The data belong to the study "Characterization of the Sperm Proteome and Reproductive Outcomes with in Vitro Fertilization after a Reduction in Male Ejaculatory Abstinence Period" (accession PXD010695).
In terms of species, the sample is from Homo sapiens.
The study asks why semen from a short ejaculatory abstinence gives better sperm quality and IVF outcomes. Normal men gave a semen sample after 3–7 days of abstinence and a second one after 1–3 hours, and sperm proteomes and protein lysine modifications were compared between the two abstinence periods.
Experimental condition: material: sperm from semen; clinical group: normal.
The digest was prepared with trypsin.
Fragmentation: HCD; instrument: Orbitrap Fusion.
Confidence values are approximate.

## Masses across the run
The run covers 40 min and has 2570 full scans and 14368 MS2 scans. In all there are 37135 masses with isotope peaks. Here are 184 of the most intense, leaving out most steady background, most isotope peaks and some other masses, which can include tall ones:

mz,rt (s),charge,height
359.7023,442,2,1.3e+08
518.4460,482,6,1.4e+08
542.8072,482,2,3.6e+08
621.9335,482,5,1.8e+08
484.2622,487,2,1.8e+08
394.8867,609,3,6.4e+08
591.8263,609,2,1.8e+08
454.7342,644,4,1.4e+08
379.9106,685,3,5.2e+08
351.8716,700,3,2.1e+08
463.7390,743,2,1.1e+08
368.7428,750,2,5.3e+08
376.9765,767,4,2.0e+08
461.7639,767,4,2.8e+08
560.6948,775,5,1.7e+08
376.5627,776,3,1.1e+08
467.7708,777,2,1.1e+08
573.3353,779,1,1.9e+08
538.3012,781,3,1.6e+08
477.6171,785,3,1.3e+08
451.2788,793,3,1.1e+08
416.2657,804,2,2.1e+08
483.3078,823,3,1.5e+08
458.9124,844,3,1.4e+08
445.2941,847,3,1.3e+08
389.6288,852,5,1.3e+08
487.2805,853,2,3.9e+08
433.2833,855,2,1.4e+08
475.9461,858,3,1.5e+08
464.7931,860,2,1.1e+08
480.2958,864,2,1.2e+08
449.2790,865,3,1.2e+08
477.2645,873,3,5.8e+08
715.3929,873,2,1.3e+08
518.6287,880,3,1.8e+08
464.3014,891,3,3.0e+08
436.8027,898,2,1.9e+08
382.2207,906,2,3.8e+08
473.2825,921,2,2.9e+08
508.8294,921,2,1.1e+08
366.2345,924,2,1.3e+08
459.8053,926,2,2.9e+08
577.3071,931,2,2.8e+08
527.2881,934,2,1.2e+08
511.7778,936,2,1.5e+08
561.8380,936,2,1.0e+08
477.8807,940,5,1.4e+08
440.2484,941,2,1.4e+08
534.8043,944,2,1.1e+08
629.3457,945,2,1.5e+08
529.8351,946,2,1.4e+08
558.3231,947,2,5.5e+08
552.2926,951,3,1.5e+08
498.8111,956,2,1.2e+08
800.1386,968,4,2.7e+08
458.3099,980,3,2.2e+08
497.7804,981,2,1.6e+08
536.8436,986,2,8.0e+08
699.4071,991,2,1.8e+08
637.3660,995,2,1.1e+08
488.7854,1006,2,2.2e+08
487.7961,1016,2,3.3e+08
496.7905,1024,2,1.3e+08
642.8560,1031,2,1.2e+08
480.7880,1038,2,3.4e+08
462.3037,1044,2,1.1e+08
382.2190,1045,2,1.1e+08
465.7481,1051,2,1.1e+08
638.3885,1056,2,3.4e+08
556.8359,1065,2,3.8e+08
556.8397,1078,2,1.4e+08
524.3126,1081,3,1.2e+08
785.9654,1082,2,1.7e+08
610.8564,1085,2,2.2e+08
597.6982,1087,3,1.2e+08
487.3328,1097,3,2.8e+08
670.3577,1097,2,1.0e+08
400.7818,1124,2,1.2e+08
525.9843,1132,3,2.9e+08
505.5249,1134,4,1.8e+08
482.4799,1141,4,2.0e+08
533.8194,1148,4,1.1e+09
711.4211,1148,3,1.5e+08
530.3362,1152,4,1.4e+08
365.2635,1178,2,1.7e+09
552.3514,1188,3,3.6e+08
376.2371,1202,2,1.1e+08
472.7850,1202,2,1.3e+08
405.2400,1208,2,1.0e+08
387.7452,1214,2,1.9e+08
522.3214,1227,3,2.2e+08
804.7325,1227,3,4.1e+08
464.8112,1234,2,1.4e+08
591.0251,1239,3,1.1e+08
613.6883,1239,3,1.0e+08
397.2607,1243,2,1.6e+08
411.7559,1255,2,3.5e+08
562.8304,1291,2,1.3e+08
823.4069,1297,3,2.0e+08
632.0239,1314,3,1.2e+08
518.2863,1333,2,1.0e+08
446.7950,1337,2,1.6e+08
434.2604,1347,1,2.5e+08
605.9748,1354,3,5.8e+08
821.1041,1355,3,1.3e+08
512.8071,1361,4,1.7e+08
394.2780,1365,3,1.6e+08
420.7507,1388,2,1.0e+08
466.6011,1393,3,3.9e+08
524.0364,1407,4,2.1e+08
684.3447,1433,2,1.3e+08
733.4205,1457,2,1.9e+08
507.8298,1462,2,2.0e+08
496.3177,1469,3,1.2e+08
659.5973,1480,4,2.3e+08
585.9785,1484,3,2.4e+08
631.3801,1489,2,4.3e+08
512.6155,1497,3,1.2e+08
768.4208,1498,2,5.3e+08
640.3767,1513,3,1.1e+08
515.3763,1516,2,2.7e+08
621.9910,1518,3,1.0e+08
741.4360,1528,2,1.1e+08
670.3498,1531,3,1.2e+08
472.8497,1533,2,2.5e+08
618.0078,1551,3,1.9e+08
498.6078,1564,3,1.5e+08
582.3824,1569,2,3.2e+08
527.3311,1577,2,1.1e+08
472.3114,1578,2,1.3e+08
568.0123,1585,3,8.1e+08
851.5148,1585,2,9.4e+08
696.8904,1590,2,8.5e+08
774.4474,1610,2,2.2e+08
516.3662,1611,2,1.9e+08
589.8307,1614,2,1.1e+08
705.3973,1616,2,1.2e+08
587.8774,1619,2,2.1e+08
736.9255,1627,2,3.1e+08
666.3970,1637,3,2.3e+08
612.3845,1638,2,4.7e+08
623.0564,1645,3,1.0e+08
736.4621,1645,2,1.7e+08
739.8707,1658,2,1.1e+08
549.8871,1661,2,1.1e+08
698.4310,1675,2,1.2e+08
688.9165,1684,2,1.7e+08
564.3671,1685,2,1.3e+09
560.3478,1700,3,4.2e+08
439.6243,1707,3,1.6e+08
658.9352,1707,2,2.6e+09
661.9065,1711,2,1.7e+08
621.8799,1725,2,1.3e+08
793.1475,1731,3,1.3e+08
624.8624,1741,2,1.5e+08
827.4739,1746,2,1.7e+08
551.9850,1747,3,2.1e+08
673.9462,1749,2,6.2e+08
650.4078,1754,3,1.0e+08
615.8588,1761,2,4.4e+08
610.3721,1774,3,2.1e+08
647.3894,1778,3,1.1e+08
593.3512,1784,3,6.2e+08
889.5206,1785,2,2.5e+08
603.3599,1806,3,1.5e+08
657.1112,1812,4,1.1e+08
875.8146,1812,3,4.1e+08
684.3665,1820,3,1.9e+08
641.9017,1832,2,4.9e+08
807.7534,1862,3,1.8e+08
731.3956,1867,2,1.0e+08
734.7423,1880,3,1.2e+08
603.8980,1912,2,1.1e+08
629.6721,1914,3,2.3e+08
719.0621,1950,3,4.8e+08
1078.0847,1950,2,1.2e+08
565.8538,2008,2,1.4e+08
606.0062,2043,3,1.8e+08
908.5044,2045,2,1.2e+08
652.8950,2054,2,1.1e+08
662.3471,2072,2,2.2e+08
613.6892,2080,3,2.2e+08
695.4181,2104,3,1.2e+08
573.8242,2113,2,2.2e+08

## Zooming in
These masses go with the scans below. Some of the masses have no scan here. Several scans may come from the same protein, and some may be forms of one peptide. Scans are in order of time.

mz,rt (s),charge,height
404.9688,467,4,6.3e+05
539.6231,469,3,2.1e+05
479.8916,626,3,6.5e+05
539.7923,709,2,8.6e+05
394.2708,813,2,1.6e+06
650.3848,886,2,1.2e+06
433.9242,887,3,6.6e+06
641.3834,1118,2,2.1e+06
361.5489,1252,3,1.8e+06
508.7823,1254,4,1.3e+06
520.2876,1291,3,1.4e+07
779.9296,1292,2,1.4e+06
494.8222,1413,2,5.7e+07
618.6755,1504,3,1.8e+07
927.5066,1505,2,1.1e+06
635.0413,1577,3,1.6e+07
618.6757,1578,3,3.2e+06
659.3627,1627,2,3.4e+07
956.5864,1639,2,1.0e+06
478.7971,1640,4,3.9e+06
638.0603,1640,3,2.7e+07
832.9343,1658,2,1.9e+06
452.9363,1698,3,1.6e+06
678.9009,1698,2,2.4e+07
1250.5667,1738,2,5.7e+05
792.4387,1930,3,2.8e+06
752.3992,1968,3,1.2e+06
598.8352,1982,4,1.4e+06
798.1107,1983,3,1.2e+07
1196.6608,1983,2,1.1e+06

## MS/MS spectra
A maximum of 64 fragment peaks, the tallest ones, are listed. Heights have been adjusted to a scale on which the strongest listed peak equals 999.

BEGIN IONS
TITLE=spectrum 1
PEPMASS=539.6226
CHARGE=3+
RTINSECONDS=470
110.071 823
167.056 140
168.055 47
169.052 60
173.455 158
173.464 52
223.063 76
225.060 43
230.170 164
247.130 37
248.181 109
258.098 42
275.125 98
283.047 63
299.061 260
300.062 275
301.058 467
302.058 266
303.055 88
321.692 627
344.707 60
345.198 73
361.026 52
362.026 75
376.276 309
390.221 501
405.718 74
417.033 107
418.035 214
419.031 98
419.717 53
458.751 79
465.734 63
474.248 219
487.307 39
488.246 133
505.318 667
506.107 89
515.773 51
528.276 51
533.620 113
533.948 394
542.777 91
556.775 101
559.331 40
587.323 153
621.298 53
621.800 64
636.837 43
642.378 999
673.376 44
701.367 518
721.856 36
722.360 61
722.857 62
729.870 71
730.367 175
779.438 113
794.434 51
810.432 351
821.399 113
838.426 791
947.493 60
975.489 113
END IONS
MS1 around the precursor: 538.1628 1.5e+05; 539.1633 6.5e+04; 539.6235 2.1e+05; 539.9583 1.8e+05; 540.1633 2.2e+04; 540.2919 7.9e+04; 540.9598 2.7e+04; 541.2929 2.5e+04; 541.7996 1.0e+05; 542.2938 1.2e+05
Ranking:
- [TMT6plex]-DLENHHHEK[TMT6plex], near certain, 99%
From: Dynein regulatory complex subunit 3 (DRC3, Q9H069)
Assigned peaks: 376.276 y1, 505.318 y2, 642.378 y3, 321.692 y3 2+, 779.438 y4, 390.221 y4 2+, 458.751 y5 2+, 515.773 y6 2+, 636.837 y8 2+, 345.198 b1, 587.323 b3, 701.367 b4, 838.426 b5, 419.717 b5 2+, 975.489 b6, 488.246 b6 2+, 556.775 b7 2+, 621.298 b8 2+, 487.307 y2-H2O, 821.399 b5-NH3, 559.331 a3, 673.376 a4, 810.432 a5, 947.493 a6, 533.620 prec-H2O 3+, 533.948 prec-NH3 3+, 247.130 int HH-CO, 275.125 int HH, 110.071 imm. H, 230.170 whole tag, 621.800 b8 2+ isotope

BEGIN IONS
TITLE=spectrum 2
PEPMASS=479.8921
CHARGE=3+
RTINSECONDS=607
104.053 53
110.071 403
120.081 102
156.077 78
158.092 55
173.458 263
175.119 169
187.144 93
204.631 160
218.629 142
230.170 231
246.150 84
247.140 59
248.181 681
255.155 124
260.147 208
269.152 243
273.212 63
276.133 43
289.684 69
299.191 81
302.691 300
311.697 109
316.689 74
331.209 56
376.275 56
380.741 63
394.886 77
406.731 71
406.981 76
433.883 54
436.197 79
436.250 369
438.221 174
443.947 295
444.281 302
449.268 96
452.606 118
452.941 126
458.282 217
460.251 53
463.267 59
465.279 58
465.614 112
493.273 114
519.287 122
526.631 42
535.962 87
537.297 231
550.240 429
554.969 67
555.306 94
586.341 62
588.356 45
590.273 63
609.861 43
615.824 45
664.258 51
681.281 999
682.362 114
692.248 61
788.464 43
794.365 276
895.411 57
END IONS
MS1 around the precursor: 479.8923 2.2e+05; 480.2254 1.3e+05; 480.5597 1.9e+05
Ranking: no reliable match

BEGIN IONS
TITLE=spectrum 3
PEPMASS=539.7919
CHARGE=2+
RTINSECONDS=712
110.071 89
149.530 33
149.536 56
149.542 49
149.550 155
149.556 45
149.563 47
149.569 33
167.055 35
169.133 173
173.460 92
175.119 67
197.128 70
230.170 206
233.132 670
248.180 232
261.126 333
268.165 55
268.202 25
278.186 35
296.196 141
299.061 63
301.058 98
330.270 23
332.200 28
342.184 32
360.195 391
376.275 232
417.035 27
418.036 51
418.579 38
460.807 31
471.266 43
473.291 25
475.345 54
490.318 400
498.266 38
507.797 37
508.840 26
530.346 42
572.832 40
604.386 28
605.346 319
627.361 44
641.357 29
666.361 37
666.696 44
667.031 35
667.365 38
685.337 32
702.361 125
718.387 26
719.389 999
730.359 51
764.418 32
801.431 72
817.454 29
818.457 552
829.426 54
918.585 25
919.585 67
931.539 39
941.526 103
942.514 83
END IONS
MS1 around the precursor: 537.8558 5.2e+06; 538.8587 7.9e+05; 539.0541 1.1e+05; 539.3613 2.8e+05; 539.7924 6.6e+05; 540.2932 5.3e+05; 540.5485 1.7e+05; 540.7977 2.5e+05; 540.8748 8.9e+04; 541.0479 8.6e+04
Ranking:
- M[Oxidation]LVNDNK[TMT6plex], near certain, 99%
From: EF-hand domain-containing protein 1 (EFHC1, Q5JVL4)
Assigned peaks: 376.275 y1, 490.318 y2, 605.346 y3, 719.389 y4, 818.457 y5, 931.539 y6, 261.126 b2, 360.195 b3, 473.291 y2-NH3, 702.361 y4-NH3, 801.431 y5-NH3, 197.128 b2-CH4SO, 296.196 b3-CH4SO, 342.184 b3-H2O, 233.132 a2, 332.200 a3, 230.170 whole tag

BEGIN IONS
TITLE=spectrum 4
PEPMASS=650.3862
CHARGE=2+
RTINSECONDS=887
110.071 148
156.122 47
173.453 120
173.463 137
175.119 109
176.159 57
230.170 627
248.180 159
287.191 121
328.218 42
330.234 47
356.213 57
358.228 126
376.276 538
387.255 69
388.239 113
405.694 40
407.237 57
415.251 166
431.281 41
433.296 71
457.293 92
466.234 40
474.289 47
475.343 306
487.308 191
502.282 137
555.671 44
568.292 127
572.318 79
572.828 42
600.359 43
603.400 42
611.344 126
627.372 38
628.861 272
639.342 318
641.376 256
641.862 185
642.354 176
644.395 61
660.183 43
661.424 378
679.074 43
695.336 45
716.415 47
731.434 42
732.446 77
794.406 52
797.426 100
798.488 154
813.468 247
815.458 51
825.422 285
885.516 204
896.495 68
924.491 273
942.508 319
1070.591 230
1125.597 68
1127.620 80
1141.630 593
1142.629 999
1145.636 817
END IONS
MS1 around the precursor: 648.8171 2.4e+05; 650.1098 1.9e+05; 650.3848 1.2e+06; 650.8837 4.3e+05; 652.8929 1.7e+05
Ranking:
- [TMT6plex]-GQSHWVK[TMT6plex], near certain, 99%
From: Nucleoporin SEH1 (SEH1L, Q96EE3)
Assigned peaks: 376.276 y1, 475.343 y2, 661.424 y3, 798.488 y4, 885.516 y5, 287.191 b1, 415.251 b2, 502.282 b3, 639.342 b4, 825.422 b5, 924.491 b6, 644.395 y3-NH3, 387.255 a2, 474.289 a3, 611.344 a4, 797.426 a5, 896.495 a6, 641.376 prec-H2O 2+, 110.071 imm. H, 230.170 whole tag

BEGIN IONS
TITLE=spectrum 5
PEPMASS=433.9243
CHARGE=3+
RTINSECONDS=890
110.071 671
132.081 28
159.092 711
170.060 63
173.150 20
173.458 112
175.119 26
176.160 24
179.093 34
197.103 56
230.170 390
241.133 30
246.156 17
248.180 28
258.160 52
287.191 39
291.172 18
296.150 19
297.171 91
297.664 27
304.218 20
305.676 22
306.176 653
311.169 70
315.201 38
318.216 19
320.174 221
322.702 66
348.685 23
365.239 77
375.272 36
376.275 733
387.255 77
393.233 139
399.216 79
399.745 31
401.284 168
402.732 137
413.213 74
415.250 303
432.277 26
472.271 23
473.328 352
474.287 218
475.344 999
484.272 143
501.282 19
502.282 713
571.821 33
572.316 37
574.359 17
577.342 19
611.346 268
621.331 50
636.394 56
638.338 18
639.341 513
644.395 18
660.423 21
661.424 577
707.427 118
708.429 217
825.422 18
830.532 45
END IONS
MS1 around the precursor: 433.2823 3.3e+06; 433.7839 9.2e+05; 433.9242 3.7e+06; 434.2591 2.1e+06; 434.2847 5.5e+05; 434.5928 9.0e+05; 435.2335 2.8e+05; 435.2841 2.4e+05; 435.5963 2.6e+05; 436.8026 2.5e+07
The same neutral mass as scan 4, at another charge and at about the same time. The peaks in common include that scan's b1, b2, b3, b4, b5, y1, y2 and y3.
Ranking:
- [TMT6plex]-GQSHWVK[TMT6plex], near certain, 99%
From: Nucleoporin SEH1 (SEH1L, Q96EE3)
Assigned peaks: 376.275 y1, 475.344 y2, 661.424 y3, 399.745 y4 2+, 287.191 b1, 415.250 b2, 502.282 b3, 639.341 b4, 320.174 b4 2+, 825.422 b5, 413.213 b5 2+, 644.395 y3-NH3, 322.702 y3-NH3 2+, 484.272 b3-H2O, 621.331 b4-H2O, 311.169 b4-H2O 2+, 387.255 a2, 474.287 a3, 611.346 a4, 110.071 imm. H, 159.092 imm. W, 230.170 whole tag

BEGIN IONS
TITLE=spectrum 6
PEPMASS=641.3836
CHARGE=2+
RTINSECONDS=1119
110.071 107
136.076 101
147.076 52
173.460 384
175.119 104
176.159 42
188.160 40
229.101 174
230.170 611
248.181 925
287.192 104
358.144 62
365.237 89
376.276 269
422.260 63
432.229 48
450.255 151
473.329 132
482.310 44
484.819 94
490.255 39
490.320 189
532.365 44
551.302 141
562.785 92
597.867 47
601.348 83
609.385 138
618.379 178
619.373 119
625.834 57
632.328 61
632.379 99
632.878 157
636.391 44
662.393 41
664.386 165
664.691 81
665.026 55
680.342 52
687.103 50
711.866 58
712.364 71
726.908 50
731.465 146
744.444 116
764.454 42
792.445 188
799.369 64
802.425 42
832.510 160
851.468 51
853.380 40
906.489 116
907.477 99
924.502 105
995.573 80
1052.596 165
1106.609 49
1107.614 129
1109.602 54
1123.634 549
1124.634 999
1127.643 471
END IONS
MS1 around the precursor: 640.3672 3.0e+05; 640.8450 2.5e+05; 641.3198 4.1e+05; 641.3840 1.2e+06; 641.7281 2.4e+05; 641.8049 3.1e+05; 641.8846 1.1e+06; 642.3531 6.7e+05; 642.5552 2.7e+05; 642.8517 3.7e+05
Ranking:
- [TMT6plex]-GYTLQNK[TMT6plex], near certain, 99%
From: Dedicator of cytokinesis protein 5 (DOCK5, Q9H7D0)
Assigned peaks: 376.276 y1, 490.320 y2, 618.379 y3, 731.465 y4, 832.510 y5, 995.573 y6, 287.192 b1, 450.255 b2, 551.302 b3, 664.386 b4, 792.445 b5, 906.489 b6, 601.348 y3-NH3, 422.260 a2, 636.391 a4, 764.454 a5, 632.379 prec-H2O 2+, 136.076 imm. Y, 230.170 whole tag

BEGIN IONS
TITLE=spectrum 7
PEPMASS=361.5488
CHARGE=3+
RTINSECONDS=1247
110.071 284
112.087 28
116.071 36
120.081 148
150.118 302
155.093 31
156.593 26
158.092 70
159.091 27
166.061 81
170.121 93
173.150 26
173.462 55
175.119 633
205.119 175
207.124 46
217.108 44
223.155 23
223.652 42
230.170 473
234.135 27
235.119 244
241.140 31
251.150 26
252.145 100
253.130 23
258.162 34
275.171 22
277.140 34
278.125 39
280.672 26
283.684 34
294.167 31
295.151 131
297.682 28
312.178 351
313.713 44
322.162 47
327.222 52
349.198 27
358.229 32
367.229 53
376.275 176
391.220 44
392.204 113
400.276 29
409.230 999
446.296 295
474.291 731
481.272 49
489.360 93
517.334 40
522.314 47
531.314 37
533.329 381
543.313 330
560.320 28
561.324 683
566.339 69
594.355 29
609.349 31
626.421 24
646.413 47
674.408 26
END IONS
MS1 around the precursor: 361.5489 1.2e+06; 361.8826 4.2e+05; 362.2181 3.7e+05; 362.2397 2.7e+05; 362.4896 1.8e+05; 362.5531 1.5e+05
Ranking: unidentified

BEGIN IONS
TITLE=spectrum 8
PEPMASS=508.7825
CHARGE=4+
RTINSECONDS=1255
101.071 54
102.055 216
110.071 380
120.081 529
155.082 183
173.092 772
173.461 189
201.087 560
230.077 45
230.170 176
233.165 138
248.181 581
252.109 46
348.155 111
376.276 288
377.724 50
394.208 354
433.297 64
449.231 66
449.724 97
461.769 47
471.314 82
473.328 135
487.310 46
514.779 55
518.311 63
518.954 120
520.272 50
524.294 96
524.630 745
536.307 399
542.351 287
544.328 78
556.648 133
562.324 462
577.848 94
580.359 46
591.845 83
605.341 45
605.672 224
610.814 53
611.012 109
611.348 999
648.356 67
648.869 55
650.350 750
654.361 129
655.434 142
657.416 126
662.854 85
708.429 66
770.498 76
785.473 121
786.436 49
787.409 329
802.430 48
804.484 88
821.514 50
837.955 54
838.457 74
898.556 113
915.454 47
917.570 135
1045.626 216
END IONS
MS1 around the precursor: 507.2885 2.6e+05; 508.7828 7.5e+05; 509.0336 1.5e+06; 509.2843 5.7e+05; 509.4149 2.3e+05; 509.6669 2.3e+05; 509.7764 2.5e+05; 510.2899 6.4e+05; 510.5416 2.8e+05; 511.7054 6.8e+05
Ranking:
- [TMT6plex]-AEFLGSGLLQHNC[Carbamidomethyl]K[TMT6plex], very likely, 90%
From: Long-chain-fatty-acid--CoA ligase 6 (ACSL6, Q9UKU0)
Assigned peaks: 376.276 y1, 536.307 y2, 650.350 y3, 787.409 y4, 394.208 y4 2+, 514.779 y6 2+, 449.724 y5-NH3 2+, 662.854 y10-H2O 2+, 101.071 imm. Q, 102.055 imm. E, 110.071 imm. H, 120.081 imm. F, 230.170 whole tag

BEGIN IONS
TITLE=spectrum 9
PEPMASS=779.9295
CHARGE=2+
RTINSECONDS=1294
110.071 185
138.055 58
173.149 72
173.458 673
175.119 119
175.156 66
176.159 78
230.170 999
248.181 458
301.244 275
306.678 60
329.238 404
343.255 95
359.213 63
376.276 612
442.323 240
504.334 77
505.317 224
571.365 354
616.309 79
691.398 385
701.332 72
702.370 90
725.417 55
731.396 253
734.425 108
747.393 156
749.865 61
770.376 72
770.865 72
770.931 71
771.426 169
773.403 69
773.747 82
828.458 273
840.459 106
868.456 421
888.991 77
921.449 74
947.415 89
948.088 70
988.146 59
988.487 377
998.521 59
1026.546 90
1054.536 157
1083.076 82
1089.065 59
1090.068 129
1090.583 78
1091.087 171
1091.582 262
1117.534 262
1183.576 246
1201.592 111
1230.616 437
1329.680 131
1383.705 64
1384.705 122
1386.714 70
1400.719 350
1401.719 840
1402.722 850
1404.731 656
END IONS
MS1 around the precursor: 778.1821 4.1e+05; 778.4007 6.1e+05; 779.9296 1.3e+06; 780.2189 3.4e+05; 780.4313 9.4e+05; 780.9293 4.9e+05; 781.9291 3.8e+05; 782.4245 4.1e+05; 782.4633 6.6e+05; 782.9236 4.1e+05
Ranking:
- [TMT6plex]-VLEC[Carbamidomethyl]HWEK[TMT6plex], near certain, 99%
From: Epididymal secretory protein E3-alpha (EDDM3A, Q14507)
Assigned peaks: 376.276 y1, 505.317 y2, 691.398 y3, 828.458 y4, 988.487 y5, 1117.534 y6, 1230.616 y7, 329.238 b1, 442.323 b2, 571.365 b3, 731.396 b4, 868.456 b5, 1054.536 b6, 1183.576 b7, 301.244 a1, 840.459 a5, 1026.546 a6, 110.071 imm. H, 230.170 whole tag

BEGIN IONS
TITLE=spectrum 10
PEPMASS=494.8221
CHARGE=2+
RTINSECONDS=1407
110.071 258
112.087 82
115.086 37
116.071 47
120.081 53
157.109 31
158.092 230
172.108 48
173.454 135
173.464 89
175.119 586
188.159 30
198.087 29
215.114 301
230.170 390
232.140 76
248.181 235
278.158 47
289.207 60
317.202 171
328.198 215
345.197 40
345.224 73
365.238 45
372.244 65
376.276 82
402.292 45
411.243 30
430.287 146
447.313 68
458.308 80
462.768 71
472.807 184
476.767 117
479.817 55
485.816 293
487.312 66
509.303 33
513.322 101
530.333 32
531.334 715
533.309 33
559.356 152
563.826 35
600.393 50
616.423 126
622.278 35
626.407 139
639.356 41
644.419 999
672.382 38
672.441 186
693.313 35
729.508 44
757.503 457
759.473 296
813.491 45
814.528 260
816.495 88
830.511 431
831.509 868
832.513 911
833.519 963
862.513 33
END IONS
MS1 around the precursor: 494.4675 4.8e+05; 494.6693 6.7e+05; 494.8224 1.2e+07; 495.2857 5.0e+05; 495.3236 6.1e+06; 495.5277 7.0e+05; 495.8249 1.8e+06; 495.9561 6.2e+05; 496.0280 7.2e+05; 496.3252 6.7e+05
Ranking:
- [TMT6plex]-SLTILGR, near certain, 99%
From: EF-hand domain-containing protein 1 (EFHC1, Q5JVL4)
Assigned peaks: 175.119 y1, 232.140 y2, 345.224 y3, 458.308 y4, 559.356 y5, 672.441 y6, 317.202 b1, 430.287 b2, 531.334 b3, 644.419 b4, 757.503 b5, 814.528 b6, 157.109 y1-H2O, 158.092 y1-NH3, 215.114 y2-NH3, 328.198 y3-NH3, 513.322 b3-H2O, 626.407 b4-H2O, 289.207 a1, 402.292 a2, 616.423 a4, 729.508 a5, 485.816 prec-H2O 2+, 112.087 imm. R-NH3, 230.170 whole tag

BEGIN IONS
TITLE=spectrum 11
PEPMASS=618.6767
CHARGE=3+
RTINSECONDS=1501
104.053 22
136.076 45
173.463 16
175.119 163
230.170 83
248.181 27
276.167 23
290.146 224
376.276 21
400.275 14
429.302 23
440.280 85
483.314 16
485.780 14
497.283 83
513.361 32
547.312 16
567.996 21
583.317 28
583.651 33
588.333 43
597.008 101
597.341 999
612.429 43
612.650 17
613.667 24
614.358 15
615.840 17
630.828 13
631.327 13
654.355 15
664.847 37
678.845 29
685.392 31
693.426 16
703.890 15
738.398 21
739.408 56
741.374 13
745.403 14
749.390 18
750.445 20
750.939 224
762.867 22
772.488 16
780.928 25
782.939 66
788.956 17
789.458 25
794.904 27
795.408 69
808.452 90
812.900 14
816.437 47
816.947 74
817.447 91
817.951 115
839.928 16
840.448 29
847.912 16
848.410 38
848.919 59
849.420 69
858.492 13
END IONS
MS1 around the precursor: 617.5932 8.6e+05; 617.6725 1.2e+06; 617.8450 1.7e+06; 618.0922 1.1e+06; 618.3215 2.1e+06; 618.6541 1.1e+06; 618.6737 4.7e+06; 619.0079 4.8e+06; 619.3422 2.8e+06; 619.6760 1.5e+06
Ranking:
- [TMT6plex]-M[Oxidation]AVMAMVIK[TMT6plex]DDR, near certain, 99%
From: 5'-deoxynucleotidase HDDC2 (HDDC2, Q7Z4H3)
Assigned peaks: 175.119 y1, 290.146 y2, 654.355 y9 2+, 703.890 y10 2+, 739.408 y11 2+, 547.312 b3, 749.390 b5, 782.939 b10 2+, 840.448 b11 2+, 745.403 y4-NH3, 858.492 y5-NH3, 483.314 b3-CH4SO, 614.358 b4-CH4SO, 685.392 b5-CH4SO, 816.437 b6-CH4SO, 597.341 prec-CH4SO 3+, 104.053 imm. M, 230.170 whole tag

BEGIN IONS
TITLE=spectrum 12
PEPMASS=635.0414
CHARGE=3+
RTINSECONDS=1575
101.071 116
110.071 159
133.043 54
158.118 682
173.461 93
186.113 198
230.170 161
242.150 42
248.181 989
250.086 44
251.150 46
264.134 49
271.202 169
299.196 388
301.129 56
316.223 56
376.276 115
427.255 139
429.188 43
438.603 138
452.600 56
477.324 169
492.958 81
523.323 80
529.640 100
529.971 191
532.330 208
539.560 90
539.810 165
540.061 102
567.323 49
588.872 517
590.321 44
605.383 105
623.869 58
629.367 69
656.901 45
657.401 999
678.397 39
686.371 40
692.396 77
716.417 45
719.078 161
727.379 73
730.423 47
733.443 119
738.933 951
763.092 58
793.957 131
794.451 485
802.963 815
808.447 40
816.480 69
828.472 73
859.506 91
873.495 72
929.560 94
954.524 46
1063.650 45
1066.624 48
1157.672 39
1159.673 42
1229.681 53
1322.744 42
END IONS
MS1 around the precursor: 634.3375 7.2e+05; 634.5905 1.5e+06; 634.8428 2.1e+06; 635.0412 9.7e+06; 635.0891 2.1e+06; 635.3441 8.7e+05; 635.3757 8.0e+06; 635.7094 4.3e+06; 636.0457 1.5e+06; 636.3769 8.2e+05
Ranking: none found

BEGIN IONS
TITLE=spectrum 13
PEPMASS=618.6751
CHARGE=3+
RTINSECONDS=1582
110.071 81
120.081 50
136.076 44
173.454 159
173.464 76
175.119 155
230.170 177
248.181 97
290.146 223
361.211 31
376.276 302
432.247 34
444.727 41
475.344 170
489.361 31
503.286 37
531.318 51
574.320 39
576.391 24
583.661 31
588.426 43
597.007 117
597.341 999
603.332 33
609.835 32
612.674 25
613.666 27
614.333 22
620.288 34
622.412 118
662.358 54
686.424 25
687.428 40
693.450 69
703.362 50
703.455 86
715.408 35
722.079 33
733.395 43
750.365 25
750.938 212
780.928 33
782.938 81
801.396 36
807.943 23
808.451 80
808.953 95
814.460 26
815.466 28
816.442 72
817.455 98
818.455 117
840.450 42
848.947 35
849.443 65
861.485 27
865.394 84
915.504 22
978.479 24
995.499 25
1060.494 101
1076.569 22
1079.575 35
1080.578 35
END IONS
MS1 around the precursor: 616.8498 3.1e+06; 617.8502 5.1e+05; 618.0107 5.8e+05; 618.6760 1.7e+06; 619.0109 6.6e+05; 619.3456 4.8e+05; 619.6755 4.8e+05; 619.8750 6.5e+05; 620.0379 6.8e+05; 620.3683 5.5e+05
The same precursor as scan 11. A modification may sit on another residue here, which would move the fragments between the two sites. Recurring here: scan 11's b10 2+, b11 2+, y1 and y2.
Ranking:
- [TMT6plex]-MAVMAM[Oxidation]VIK[TMT6plex]DDR, near certain, 99%
From: 5'-deoxynucleotidase HDDC2 (HDDC2, Q7Z4H3)
Assigned peaks: 175.119 y1, 290.146 y2, 361.211 b1, 432.247 b2, 531.318 b3, 662.358 b4, 733.395 b5, 782.938 b10 2+, 840.450 b11 2+, 915.504 b7-CH4SO, 597.341 prec-CH4SO 3+, 612.674 prec-H2O 3+, 230.170 whole tag
Apparently also in the isolation window: [TMT6plex]-C[Carbamidomethyl]LAENAGDVAFVK[TMT6plex] (3+, m/z 618.01): 376.276 y1, 475.344 y2, 503.286 b2, 574.320 b3, 622.412 y3, 693.450 y4, 703.362 b4, 1060.494 b8

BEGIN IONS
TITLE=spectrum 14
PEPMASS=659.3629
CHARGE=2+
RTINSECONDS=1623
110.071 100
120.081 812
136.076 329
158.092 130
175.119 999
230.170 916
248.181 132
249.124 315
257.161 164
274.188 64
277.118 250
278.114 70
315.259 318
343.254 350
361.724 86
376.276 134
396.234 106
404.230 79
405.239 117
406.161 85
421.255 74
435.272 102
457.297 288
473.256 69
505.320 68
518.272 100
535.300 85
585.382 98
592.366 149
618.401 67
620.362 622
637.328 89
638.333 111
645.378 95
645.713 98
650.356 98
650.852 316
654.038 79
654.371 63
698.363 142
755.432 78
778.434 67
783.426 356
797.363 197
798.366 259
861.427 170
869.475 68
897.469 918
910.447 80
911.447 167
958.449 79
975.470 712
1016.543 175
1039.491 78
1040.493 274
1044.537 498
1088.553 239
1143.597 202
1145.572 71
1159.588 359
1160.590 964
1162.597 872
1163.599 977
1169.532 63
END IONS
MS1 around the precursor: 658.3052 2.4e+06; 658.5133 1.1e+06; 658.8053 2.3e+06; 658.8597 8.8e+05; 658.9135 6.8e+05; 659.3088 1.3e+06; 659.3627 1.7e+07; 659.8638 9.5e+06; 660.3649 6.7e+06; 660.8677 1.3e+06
Ranking:
- [TMT6plex]-INYYNFVR, near certain, 99%
From: EF-hand domain-containing protein 1 (EFHC1, Q5JVL4)
Assigned peaks: 175.119 y1, 274.188 y2, 421.255 y3, 535.300 y4, 698.363 y5, 861.427 y6, 975.470 y7, 343.254 b1, 457.297 b2, 620.362 b3, 783.426 b4, 897.469 b5, 1044.537 b6, 1143.597 b7, 158.092 y1-NH3, 257.161 y2-NH3, 404.230 y3-NH3, 518.272 y4-NH3, 958.449 y7-NH3, 315.259 a1, 592.366 a3, 755.432 a4, 869.475 a5, 1016.543 a6, 650.356 prec-H2O 2+, 650.852 prec-NH3 2+, 278.114 int NY, 120.081 imm. F, 136.076 imm. Y, 230.170 whole tag

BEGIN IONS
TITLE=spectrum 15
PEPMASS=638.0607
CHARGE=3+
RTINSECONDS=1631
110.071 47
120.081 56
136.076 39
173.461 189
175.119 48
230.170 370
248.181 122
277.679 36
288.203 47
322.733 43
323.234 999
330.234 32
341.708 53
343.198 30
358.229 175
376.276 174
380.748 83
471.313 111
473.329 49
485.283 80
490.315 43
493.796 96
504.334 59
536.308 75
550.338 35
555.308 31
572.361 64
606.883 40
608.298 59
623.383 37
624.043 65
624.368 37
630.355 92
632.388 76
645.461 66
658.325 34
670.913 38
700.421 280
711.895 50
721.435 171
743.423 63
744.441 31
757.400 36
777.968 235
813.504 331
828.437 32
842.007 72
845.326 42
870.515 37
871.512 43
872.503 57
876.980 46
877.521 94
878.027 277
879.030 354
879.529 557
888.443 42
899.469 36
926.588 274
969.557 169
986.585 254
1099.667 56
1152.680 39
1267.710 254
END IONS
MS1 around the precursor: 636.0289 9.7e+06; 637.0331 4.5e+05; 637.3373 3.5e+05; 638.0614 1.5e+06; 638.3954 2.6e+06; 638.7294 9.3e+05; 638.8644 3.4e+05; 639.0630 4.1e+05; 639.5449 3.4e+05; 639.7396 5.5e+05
Ranking:
- [TMT6plex]-QITQLLPEDLRK[TMT6plex], near certain, 99%
From: 5'-deoxynucleotidase HDDC2 (HDDC2, Q7Z4H3)
Assigned peaks: 376.276 y1, 645.461 y3, 323.234 y3 2+, 380.748 y4 2+, 986.585 y6, 493.796 y6 2+, 1099.667 y7, 550.338 y7 2+, 606.883 y8 2+, 670.913 y9 2+, 721.435 y10 2+, 777.968 y11 2+, 358.229 b1, 471.313 b2, 572.361 b3, 700.421 b4, 813.504 b5, 926.588 b6, 1152.680 b8, 1267.710 b9, 871.512 y5-H2O, 872.503 y5-NH3, 969.557 y6-NH3, 485.283 y6-NH3 2+, 330.234 a1, 632.388 prec-NH3 3+, 343.198 int ITQ, 230.170 whole tag

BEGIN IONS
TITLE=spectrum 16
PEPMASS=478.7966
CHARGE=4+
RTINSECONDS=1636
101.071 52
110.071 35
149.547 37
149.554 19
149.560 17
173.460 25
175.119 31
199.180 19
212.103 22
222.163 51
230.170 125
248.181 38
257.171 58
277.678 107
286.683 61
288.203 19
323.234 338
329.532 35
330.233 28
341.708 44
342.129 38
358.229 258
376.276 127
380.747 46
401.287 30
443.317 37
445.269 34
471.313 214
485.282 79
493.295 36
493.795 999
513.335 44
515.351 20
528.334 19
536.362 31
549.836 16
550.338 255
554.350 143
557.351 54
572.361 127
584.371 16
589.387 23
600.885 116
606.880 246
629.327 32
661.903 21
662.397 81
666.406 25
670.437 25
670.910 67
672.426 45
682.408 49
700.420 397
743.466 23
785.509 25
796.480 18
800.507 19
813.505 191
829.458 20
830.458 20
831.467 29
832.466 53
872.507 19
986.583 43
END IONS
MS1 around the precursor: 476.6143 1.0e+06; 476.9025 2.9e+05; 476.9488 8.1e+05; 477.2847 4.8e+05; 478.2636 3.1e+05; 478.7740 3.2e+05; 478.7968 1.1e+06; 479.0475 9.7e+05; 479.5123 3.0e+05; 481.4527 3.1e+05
The same neutral mass as scan 15, at another charge and at about the same time. Recurring here: scan 15's y1, y3 2+, y4 2+, y6, y6 2+, y7 2+, y8 2+ and y9 2+.
Ranking:
- [TMT6plex]-QITQLLPEDLRK[TMT6plex], near certain, 99%
From: 5'-deoxynucleotidase HDDC2 (HDDC2, Q7Z4H3)
Assigned peaks: 376.276 y1, 323.234 y3 2+, 380.747 y4 2+, 445.269 y5 2+, 986.583 y6, 493.795 y6 2+, 329.532 y6 3+, 550.338 y7 2+, 606.880 y8 2+, 670.910 y9 2+, 358.229 b1, 471.313 b2, 572.361 b3, 700.420 b4, 813.505 b5, 515.351 y2-NH3, 743.466 y4-NH3, 872.507 y5-NH3, 485.282 y6-NH3 2+, 661.903 y9-H2O 2+, 662.397 y9-NH3 2+, 554.350 b3-H2O, 682.408 b4-H2O, 796.480 b5-NH3, 330.233 a1, 443.317 a2, 672.426 a4, 785.509 a5, 342.129 int PED, 101.071 imm. Q, 230.170 whole tag

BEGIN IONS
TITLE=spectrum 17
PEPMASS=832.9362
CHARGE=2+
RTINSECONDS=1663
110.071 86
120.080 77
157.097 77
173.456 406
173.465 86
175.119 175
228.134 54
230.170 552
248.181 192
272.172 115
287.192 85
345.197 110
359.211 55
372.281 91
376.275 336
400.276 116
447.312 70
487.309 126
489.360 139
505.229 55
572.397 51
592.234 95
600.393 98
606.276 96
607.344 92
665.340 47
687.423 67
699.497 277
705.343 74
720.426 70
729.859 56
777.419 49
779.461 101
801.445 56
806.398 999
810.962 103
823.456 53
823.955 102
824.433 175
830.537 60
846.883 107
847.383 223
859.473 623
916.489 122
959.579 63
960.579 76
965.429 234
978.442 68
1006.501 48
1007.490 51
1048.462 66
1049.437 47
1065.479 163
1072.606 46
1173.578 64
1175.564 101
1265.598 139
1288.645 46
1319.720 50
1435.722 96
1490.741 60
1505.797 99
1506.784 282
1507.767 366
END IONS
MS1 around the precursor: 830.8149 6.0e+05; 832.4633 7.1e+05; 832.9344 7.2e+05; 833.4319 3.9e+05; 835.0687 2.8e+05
Ranking:
- [TMT6plex]-GLSISGN[Deamidated]GPC[Carbamidomethyl]LGFR, near certain, 99%
From: Long-chain-fatty-acid--CoA ligase 6 (ACSL6, Q9UKU0)
Assigned peaks: 175.119 y1, 806.398 y7, 978.442 y9, 1065.479 y10, 1265.598 y12, 287.192 b1, 400.276 b2, 487.309 b3, 600.393 b4, 687.423 b5, 859.473 b7, 916.489 b8, 1173.578 b10, 1490.741 b13, 1048.462 y10-NH3, 372.281 a2, 572.397 a4, 120.080 imm. F, 230.170 whole tag

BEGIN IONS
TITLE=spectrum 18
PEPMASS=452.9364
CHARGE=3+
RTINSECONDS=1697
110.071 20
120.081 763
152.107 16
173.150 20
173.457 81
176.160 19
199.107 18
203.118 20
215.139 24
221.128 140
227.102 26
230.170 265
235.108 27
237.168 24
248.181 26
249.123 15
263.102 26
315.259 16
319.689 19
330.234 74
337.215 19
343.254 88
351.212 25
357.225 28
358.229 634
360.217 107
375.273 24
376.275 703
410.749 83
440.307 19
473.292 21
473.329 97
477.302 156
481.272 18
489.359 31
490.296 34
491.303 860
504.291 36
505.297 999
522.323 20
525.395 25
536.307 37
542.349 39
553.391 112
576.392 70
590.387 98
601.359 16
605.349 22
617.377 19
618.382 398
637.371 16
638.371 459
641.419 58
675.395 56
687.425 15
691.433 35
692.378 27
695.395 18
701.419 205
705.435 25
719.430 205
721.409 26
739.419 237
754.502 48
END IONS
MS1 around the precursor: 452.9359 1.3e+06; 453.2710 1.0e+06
Ranking:
- [TMT6plex]-QFLTFDK[TMT6plex], near certain, 99%
From: EF-hand domain-containing protein 1 (EFHC1, Q5JVL4)
Assigned peaks: 376.275 y1, 491.303 y2, 638.371 y3, 319.689 y3 2+, 739.419 y4, 358.229 b1, 505.297 b2, 618.382 b3, 719.430 b4, 473.292 y2-H2O, 721.409 y4-H2O, 601.359 b3-NH3, 701.419 b4-H2O, 330.234 a1, 477.302 a2, 590.387 a3, 691.433 a4, 215.139 int LT, 221.128 int TF-CO, 235.108 int FD-CO, 249.123 int TF, 263.102 int FD, 120.081 imm. F, 230.170 whole tag

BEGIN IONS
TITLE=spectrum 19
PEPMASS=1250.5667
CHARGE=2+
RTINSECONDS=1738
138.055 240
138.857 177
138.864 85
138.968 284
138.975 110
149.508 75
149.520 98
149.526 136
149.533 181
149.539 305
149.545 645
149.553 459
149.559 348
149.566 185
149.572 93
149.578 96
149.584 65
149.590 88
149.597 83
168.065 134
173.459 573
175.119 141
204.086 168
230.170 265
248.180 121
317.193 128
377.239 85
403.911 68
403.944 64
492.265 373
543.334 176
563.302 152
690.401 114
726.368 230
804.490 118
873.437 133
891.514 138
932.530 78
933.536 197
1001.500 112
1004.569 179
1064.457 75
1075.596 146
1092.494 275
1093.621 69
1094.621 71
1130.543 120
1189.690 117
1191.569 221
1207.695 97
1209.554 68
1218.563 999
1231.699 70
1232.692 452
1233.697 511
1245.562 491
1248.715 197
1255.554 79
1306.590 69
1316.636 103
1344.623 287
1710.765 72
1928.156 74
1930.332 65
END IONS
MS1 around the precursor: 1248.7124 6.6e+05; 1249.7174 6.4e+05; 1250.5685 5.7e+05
Ranking:
- [TMT6plex]-FDAYFQEDVPM[Oxidation]STEEQYR, near certain, 99%
From: EF-hand domain-containing protein 1 (EFHC1, Q5JVL4)
Assigned peaks: 175.119 y1, 1255.554 y10, 377.239 b1, 492.265 b2, 563.302 b3, 726.368 b4, 873.437 b5, 1001.500 b6, 1130.543 b7, 1245.562 b8, 1344.623 b9, 1092.494 y9-CH4SO, 1191.569 y10-CH4SO, 1306.590 y11-CH4SO, 1710.765 y14-CH4SO, 1316.636 a9, 1218.563 prec-CH4SO 2+, 230.170 whole tag

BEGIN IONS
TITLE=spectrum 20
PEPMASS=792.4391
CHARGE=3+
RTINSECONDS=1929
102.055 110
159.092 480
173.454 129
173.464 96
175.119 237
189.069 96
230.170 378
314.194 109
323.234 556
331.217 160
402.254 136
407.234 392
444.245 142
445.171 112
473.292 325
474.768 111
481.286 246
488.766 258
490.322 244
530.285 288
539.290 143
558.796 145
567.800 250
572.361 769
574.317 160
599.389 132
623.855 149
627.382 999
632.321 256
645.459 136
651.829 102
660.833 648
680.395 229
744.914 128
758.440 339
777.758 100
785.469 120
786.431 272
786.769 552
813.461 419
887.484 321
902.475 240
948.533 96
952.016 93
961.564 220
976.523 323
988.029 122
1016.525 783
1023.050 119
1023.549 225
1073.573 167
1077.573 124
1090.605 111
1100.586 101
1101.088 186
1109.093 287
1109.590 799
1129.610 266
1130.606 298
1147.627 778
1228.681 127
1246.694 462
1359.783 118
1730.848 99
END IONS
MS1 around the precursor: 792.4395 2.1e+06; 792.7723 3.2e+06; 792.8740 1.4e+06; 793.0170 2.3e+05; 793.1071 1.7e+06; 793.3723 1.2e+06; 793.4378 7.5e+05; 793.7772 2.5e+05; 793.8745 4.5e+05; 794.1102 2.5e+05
Ranking:
- [TMT6plex]-TAAVWEEIVGESNDK[TMT6plex]LR, near certain, 99%
From: Nucleoporin SEH1 (SEH1L, Q96EE3)
Assigned peaks: 175.119 y1, 645.459 y3, 323.234 y3 2+, 961.564 y6, 481.286 y6 2+, 1090.605 y7, 1147.627 y8, 574.317 y8 2+, 1246.694 y9, 623.855 y9 2+, 1359.783 y10, 680.395 y10 2+, 744.914 y11 2+, 902.475 y13 2+, 952.016 y14 2+, 1023.050 y16 2+, 331.217 b1, 402.254 b2, 473.292 b3, 572.361 b4, 758.440 b5, 887.484 b6, 1016.525 b7, 1129.610 b8, 1228.681 b9, 1730.848 b14, 1101.088 b16 2+, 1073.573 y7-NH3, 1130.606 y8-NH3, 786.431 prec-H2O 3+, 786.769 prec-NH3 3+, 445.171 int WEE, 102.055 imm. E, 159.092 imm. W, 230.170 whole tag, 1023.549 y16 2+ isotope

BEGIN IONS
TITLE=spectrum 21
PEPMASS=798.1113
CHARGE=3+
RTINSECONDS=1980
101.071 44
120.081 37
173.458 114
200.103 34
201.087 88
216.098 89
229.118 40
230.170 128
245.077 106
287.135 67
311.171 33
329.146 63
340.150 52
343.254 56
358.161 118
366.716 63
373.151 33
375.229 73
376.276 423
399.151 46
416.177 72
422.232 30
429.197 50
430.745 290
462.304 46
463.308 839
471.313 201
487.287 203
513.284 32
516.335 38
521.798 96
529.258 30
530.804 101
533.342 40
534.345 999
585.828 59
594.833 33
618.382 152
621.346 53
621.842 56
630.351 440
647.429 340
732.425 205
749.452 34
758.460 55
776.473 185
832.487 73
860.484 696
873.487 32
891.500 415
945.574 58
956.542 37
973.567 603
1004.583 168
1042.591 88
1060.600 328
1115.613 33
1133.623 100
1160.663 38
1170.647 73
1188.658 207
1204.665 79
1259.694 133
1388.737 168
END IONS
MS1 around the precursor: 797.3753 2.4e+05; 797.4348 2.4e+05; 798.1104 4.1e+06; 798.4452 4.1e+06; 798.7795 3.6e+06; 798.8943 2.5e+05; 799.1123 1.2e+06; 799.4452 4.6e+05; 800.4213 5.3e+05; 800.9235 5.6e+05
Ranking:
- [TMT6plex]-LQFNQLSQAELDELASK[TMT6plex], near certain, 99%
From: EF-hand domain-containing protein 1 (EFHC1, Q5JVL4)
Assigned peaks: 376.276 y1, 463.308 y2, 534.345 y3, 647.429 y4, 776.473 y5, 891.500 y6, 1004.583 y7, 1133.623 y8, 1204.665 y9, 343.254 b1, 471.313 b2, 618.382 b3, 732.425 b4, 860.484 b5, 973.567 b6, 1060.600 b7, 1188.658 b8, 1259.694 b9, 1388.737 b10, 516.335 y3-H2O, 758.460 y5-H2O, 873.487 y6-H2O, 1115.613 y8-H2O, 956.542 b6-NH3, 1042.591 b7-H2O, 1170.647 b8-H2O, 832.487 a5, 945.574 a6, 1160.663 a8, 200.103 int QA, 201.087 int AE, 216.098 int SQ, 229.118 int LD, 245.077 int DE, 287.135 int SQA, 329.146 int QAE, 340.150 int ELD-H2O, 358.161 int ELD, 416.177 int SQAE, 429.197 int AELD, 101.071 imm. Q, 120.081 imm. F, 230.170 whole tag

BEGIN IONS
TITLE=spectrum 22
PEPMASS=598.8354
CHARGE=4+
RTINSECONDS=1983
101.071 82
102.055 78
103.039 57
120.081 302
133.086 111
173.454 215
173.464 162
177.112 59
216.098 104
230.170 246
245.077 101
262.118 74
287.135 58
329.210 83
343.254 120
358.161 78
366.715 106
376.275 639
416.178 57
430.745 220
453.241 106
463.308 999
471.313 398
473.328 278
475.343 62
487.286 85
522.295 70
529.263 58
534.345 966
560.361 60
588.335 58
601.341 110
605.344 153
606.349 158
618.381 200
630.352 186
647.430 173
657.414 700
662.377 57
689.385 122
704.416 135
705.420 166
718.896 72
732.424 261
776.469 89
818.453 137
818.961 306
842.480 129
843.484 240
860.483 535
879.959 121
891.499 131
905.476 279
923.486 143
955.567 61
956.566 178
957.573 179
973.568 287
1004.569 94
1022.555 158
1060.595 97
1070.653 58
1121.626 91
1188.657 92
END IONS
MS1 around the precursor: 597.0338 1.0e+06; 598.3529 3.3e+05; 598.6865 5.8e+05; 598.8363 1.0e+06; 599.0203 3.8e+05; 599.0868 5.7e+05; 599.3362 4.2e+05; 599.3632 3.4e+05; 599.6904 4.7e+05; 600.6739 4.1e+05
Same neutral mass as scan 21, in a different charge state and at about the same time. Recurring here: scan 21's b7, b8, y1, y2, y3, y4, y5 and y6.
Ranking:
- [TMT6plex]-LQFNQLSQAELDELASK[TMT6plex], near certain, 99%
From: EF-hand domain-containing protein 1 (EFHC1, Q5JVL4)
Assigned peaks: 376.275 y1, 463.308 y2, 534.345 y3, 647.430 y4, 776.469 y5, 891.499 y6, 343.254 b1, 471.313 b2, 618.381 b3, 732.424 b4, 860.483 b5, 973.568 b6, 1060.595 b7, 1188.657 b8, 842.480 b5-H2O, 216.098 int SQ, 245.077 int DE, 262.118 int FN, 287.135 int SQA, 358.161 int ELD, 416.178 int SQAE, 101.071 imm. Q, 102.055 imm. E, 120.081 imm. F, 230.170 whole tag

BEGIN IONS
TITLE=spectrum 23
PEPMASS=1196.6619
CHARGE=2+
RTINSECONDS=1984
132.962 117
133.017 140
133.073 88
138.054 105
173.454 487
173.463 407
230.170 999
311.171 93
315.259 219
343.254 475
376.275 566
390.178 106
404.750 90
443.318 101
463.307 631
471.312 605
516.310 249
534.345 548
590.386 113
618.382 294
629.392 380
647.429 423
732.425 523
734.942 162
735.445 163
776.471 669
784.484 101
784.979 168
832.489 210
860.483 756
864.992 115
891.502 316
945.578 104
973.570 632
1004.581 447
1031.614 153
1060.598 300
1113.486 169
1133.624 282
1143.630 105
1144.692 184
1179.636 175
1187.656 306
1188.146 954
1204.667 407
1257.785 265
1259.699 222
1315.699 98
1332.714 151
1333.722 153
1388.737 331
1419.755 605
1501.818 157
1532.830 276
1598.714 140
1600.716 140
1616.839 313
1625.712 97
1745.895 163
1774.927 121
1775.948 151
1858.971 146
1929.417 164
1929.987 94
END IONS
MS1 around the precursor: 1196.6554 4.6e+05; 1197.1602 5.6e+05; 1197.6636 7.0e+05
The same neutral mass as scan 21, in a different charge state and at about the same time. The peaks in common include that scan's y2, y3, y4, y5, y6, y7, y8 and y9.
Ranking:
- [TMT6plex]-LQFNQLSQAELDELASK[TMT6plex], near certain, 99%
From: EF-hand domain-containing protein 1 (EFHC1, Q5JVL4)
Assigned peaks: 376.275 y1, 463.307 y2, 534.345 y3, 647.429 y4, 776.471 y5, 891.502 y6, 1004.581 y7, 1133.624 y8, 1204.667 y9, 1332.714 y10, 1419.755 y11, 1532.830 y12, 1774.927 y14, 343.254 b1, 471.312 b2, 618.382 b3, 732.425 b4, 860.483 b5, 973.570 b6, 1060.598 b7, 1259.699 b9, 1388.737 b10, 1501.818 b11, 1616.839 b12, 1745.895 b13, 1858.971 b14, 1315.699 y10-NH3, 315.259 a1, 443.318 a2, 590.386 a3, 832.489 a5, 1187.656 prec-H2O 2+, 1188.146 prec-NH3 2+, 390.178 int QFN, 230.170 whole tag, 1333.722 y10 isotope

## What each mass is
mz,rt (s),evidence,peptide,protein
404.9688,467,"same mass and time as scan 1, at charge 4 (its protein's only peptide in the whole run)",[TMT6plex]-DLENHHHEK[TMT6plex],DRC3 (rests on one peptide)
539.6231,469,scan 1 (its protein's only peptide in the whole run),[TMT6plex]-DLENHHHEK[TMT6plex],DRC3 (rests on one peptide)
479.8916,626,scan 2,unknown,-
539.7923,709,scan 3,M[Oxidation]LVNDNK[TMT6plex],EFHC1
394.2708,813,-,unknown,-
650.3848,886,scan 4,[TMT6plex]-GQSHWVK[TMT6plex],SEH1L
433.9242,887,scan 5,[TMT6plex]-GQSHWVK[TMT6plex],SEH1L
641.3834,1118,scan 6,[TMT6plex]-GYTLQNK[TMT6plex],DOCK5
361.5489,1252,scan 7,unknown,-
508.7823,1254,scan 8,[TMT6plex]-AEFLGSGLLQHNC[Carbamidomethyl]K[TMT6plex],ACSL6
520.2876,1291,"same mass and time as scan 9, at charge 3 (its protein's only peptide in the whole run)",[TMT6plex]-VLEC[Carbamidomethyl]HWEK[TMT6plex],EDDM3A (rests on one peptide)
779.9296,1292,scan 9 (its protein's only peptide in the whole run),[TMT6plex]-VLEC[Carbamidomethyl]HWEK[TMT6plex],EDDM3A (rests on one peptide)
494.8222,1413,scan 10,[TMT6plex]-SLTILGR,EFHC1
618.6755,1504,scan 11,[TMT6plex]-M[Oxidation]AVMAMVIK[TMT6plex]DDR,HDDC2
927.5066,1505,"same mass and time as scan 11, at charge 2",[TMT6plex]-M[Oxidation]AVMAMVIK[TMT6plex]DDR,HDDC2
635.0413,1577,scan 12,unknown,-
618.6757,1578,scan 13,[TMT6plex]-MAVMAM[Oxidation]VIK[TMT6plex]DDR,HDDC2
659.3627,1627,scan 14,[TMT6plex]-INYYNFVR,EFHC1
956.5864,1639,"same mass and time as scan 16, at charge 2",[TMT6plex]-QITQLLPEDLRK[TMT6plex],HDDC2
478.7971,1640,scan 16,[TMT6plex]-QITQLLPEDLRK[TMT6plex],HDDC2
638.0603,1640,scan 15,[TMT6plex]-QITQLLPEDLRK[TMT6plex],HDDC2
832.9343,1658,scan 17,[TMT6plex]-GLSISGN[Deamidated]GPC[Carbamidomethyl]LGFR,ACSL6
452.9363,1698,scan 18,[TMT6plex]-QFLTFDK[TMT6plex],EFHC1
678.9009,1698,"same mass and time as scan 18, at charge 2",[TMT6plex]-QFLTFDK[TMT6plex],EFHC1
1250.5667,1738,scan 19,[TMT6plex]-FDAYFQEDVPM[Oxidation]STEEQYR,EFHC1
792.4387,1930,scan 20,[TMT6plex]-TAAVWEEIVGESNDK[TMT6plex]LR,SEH1L
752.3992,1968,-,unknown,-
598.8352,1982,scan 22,[TMT6plex]-LQFNQLSQAELDELASK[TMT6plex],EFHC1
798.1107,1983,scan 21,[TMT6plex]-LQFNQLSQAELDELASK[TMT6plex],EFHC1
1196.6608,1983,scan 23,[TMT6plex]-LQFNQLSQAELDELASK[TMT6plex],EFHC1

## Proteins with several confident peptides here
- Scans 3, 10, 14, 18, 19, 21, 22 and 23: 6 peptides of EF-hand domain-containing protein 1 (EFHC1, Q5JVL4). These scans cover residues 52-68, 99-116, 234-240, 334-340, 412-418 and 629-636 of its 640 residues.
- Scans 4, 5 and 20: 2 peptides of Nucleoporin SEH1 (SEH1L, Q96EE3). These scans cover residues 82-105 of its 360 residues.
- Scans 8 and 17: 2 peptides of Long-chain-fatty-acid--CoA ligase 6 (ACSL6, Q9UKU0). These scans cover residues 99-112 and 130-143 of its 697 residues.
- Scans 11, 13, 15 and 16: 2 peptides of 5'-deoxynucleotidase HDDC2 (HDDC2, Q7Z4H3). These scans cover residues 53-64 and 108-119 of its 204 residues.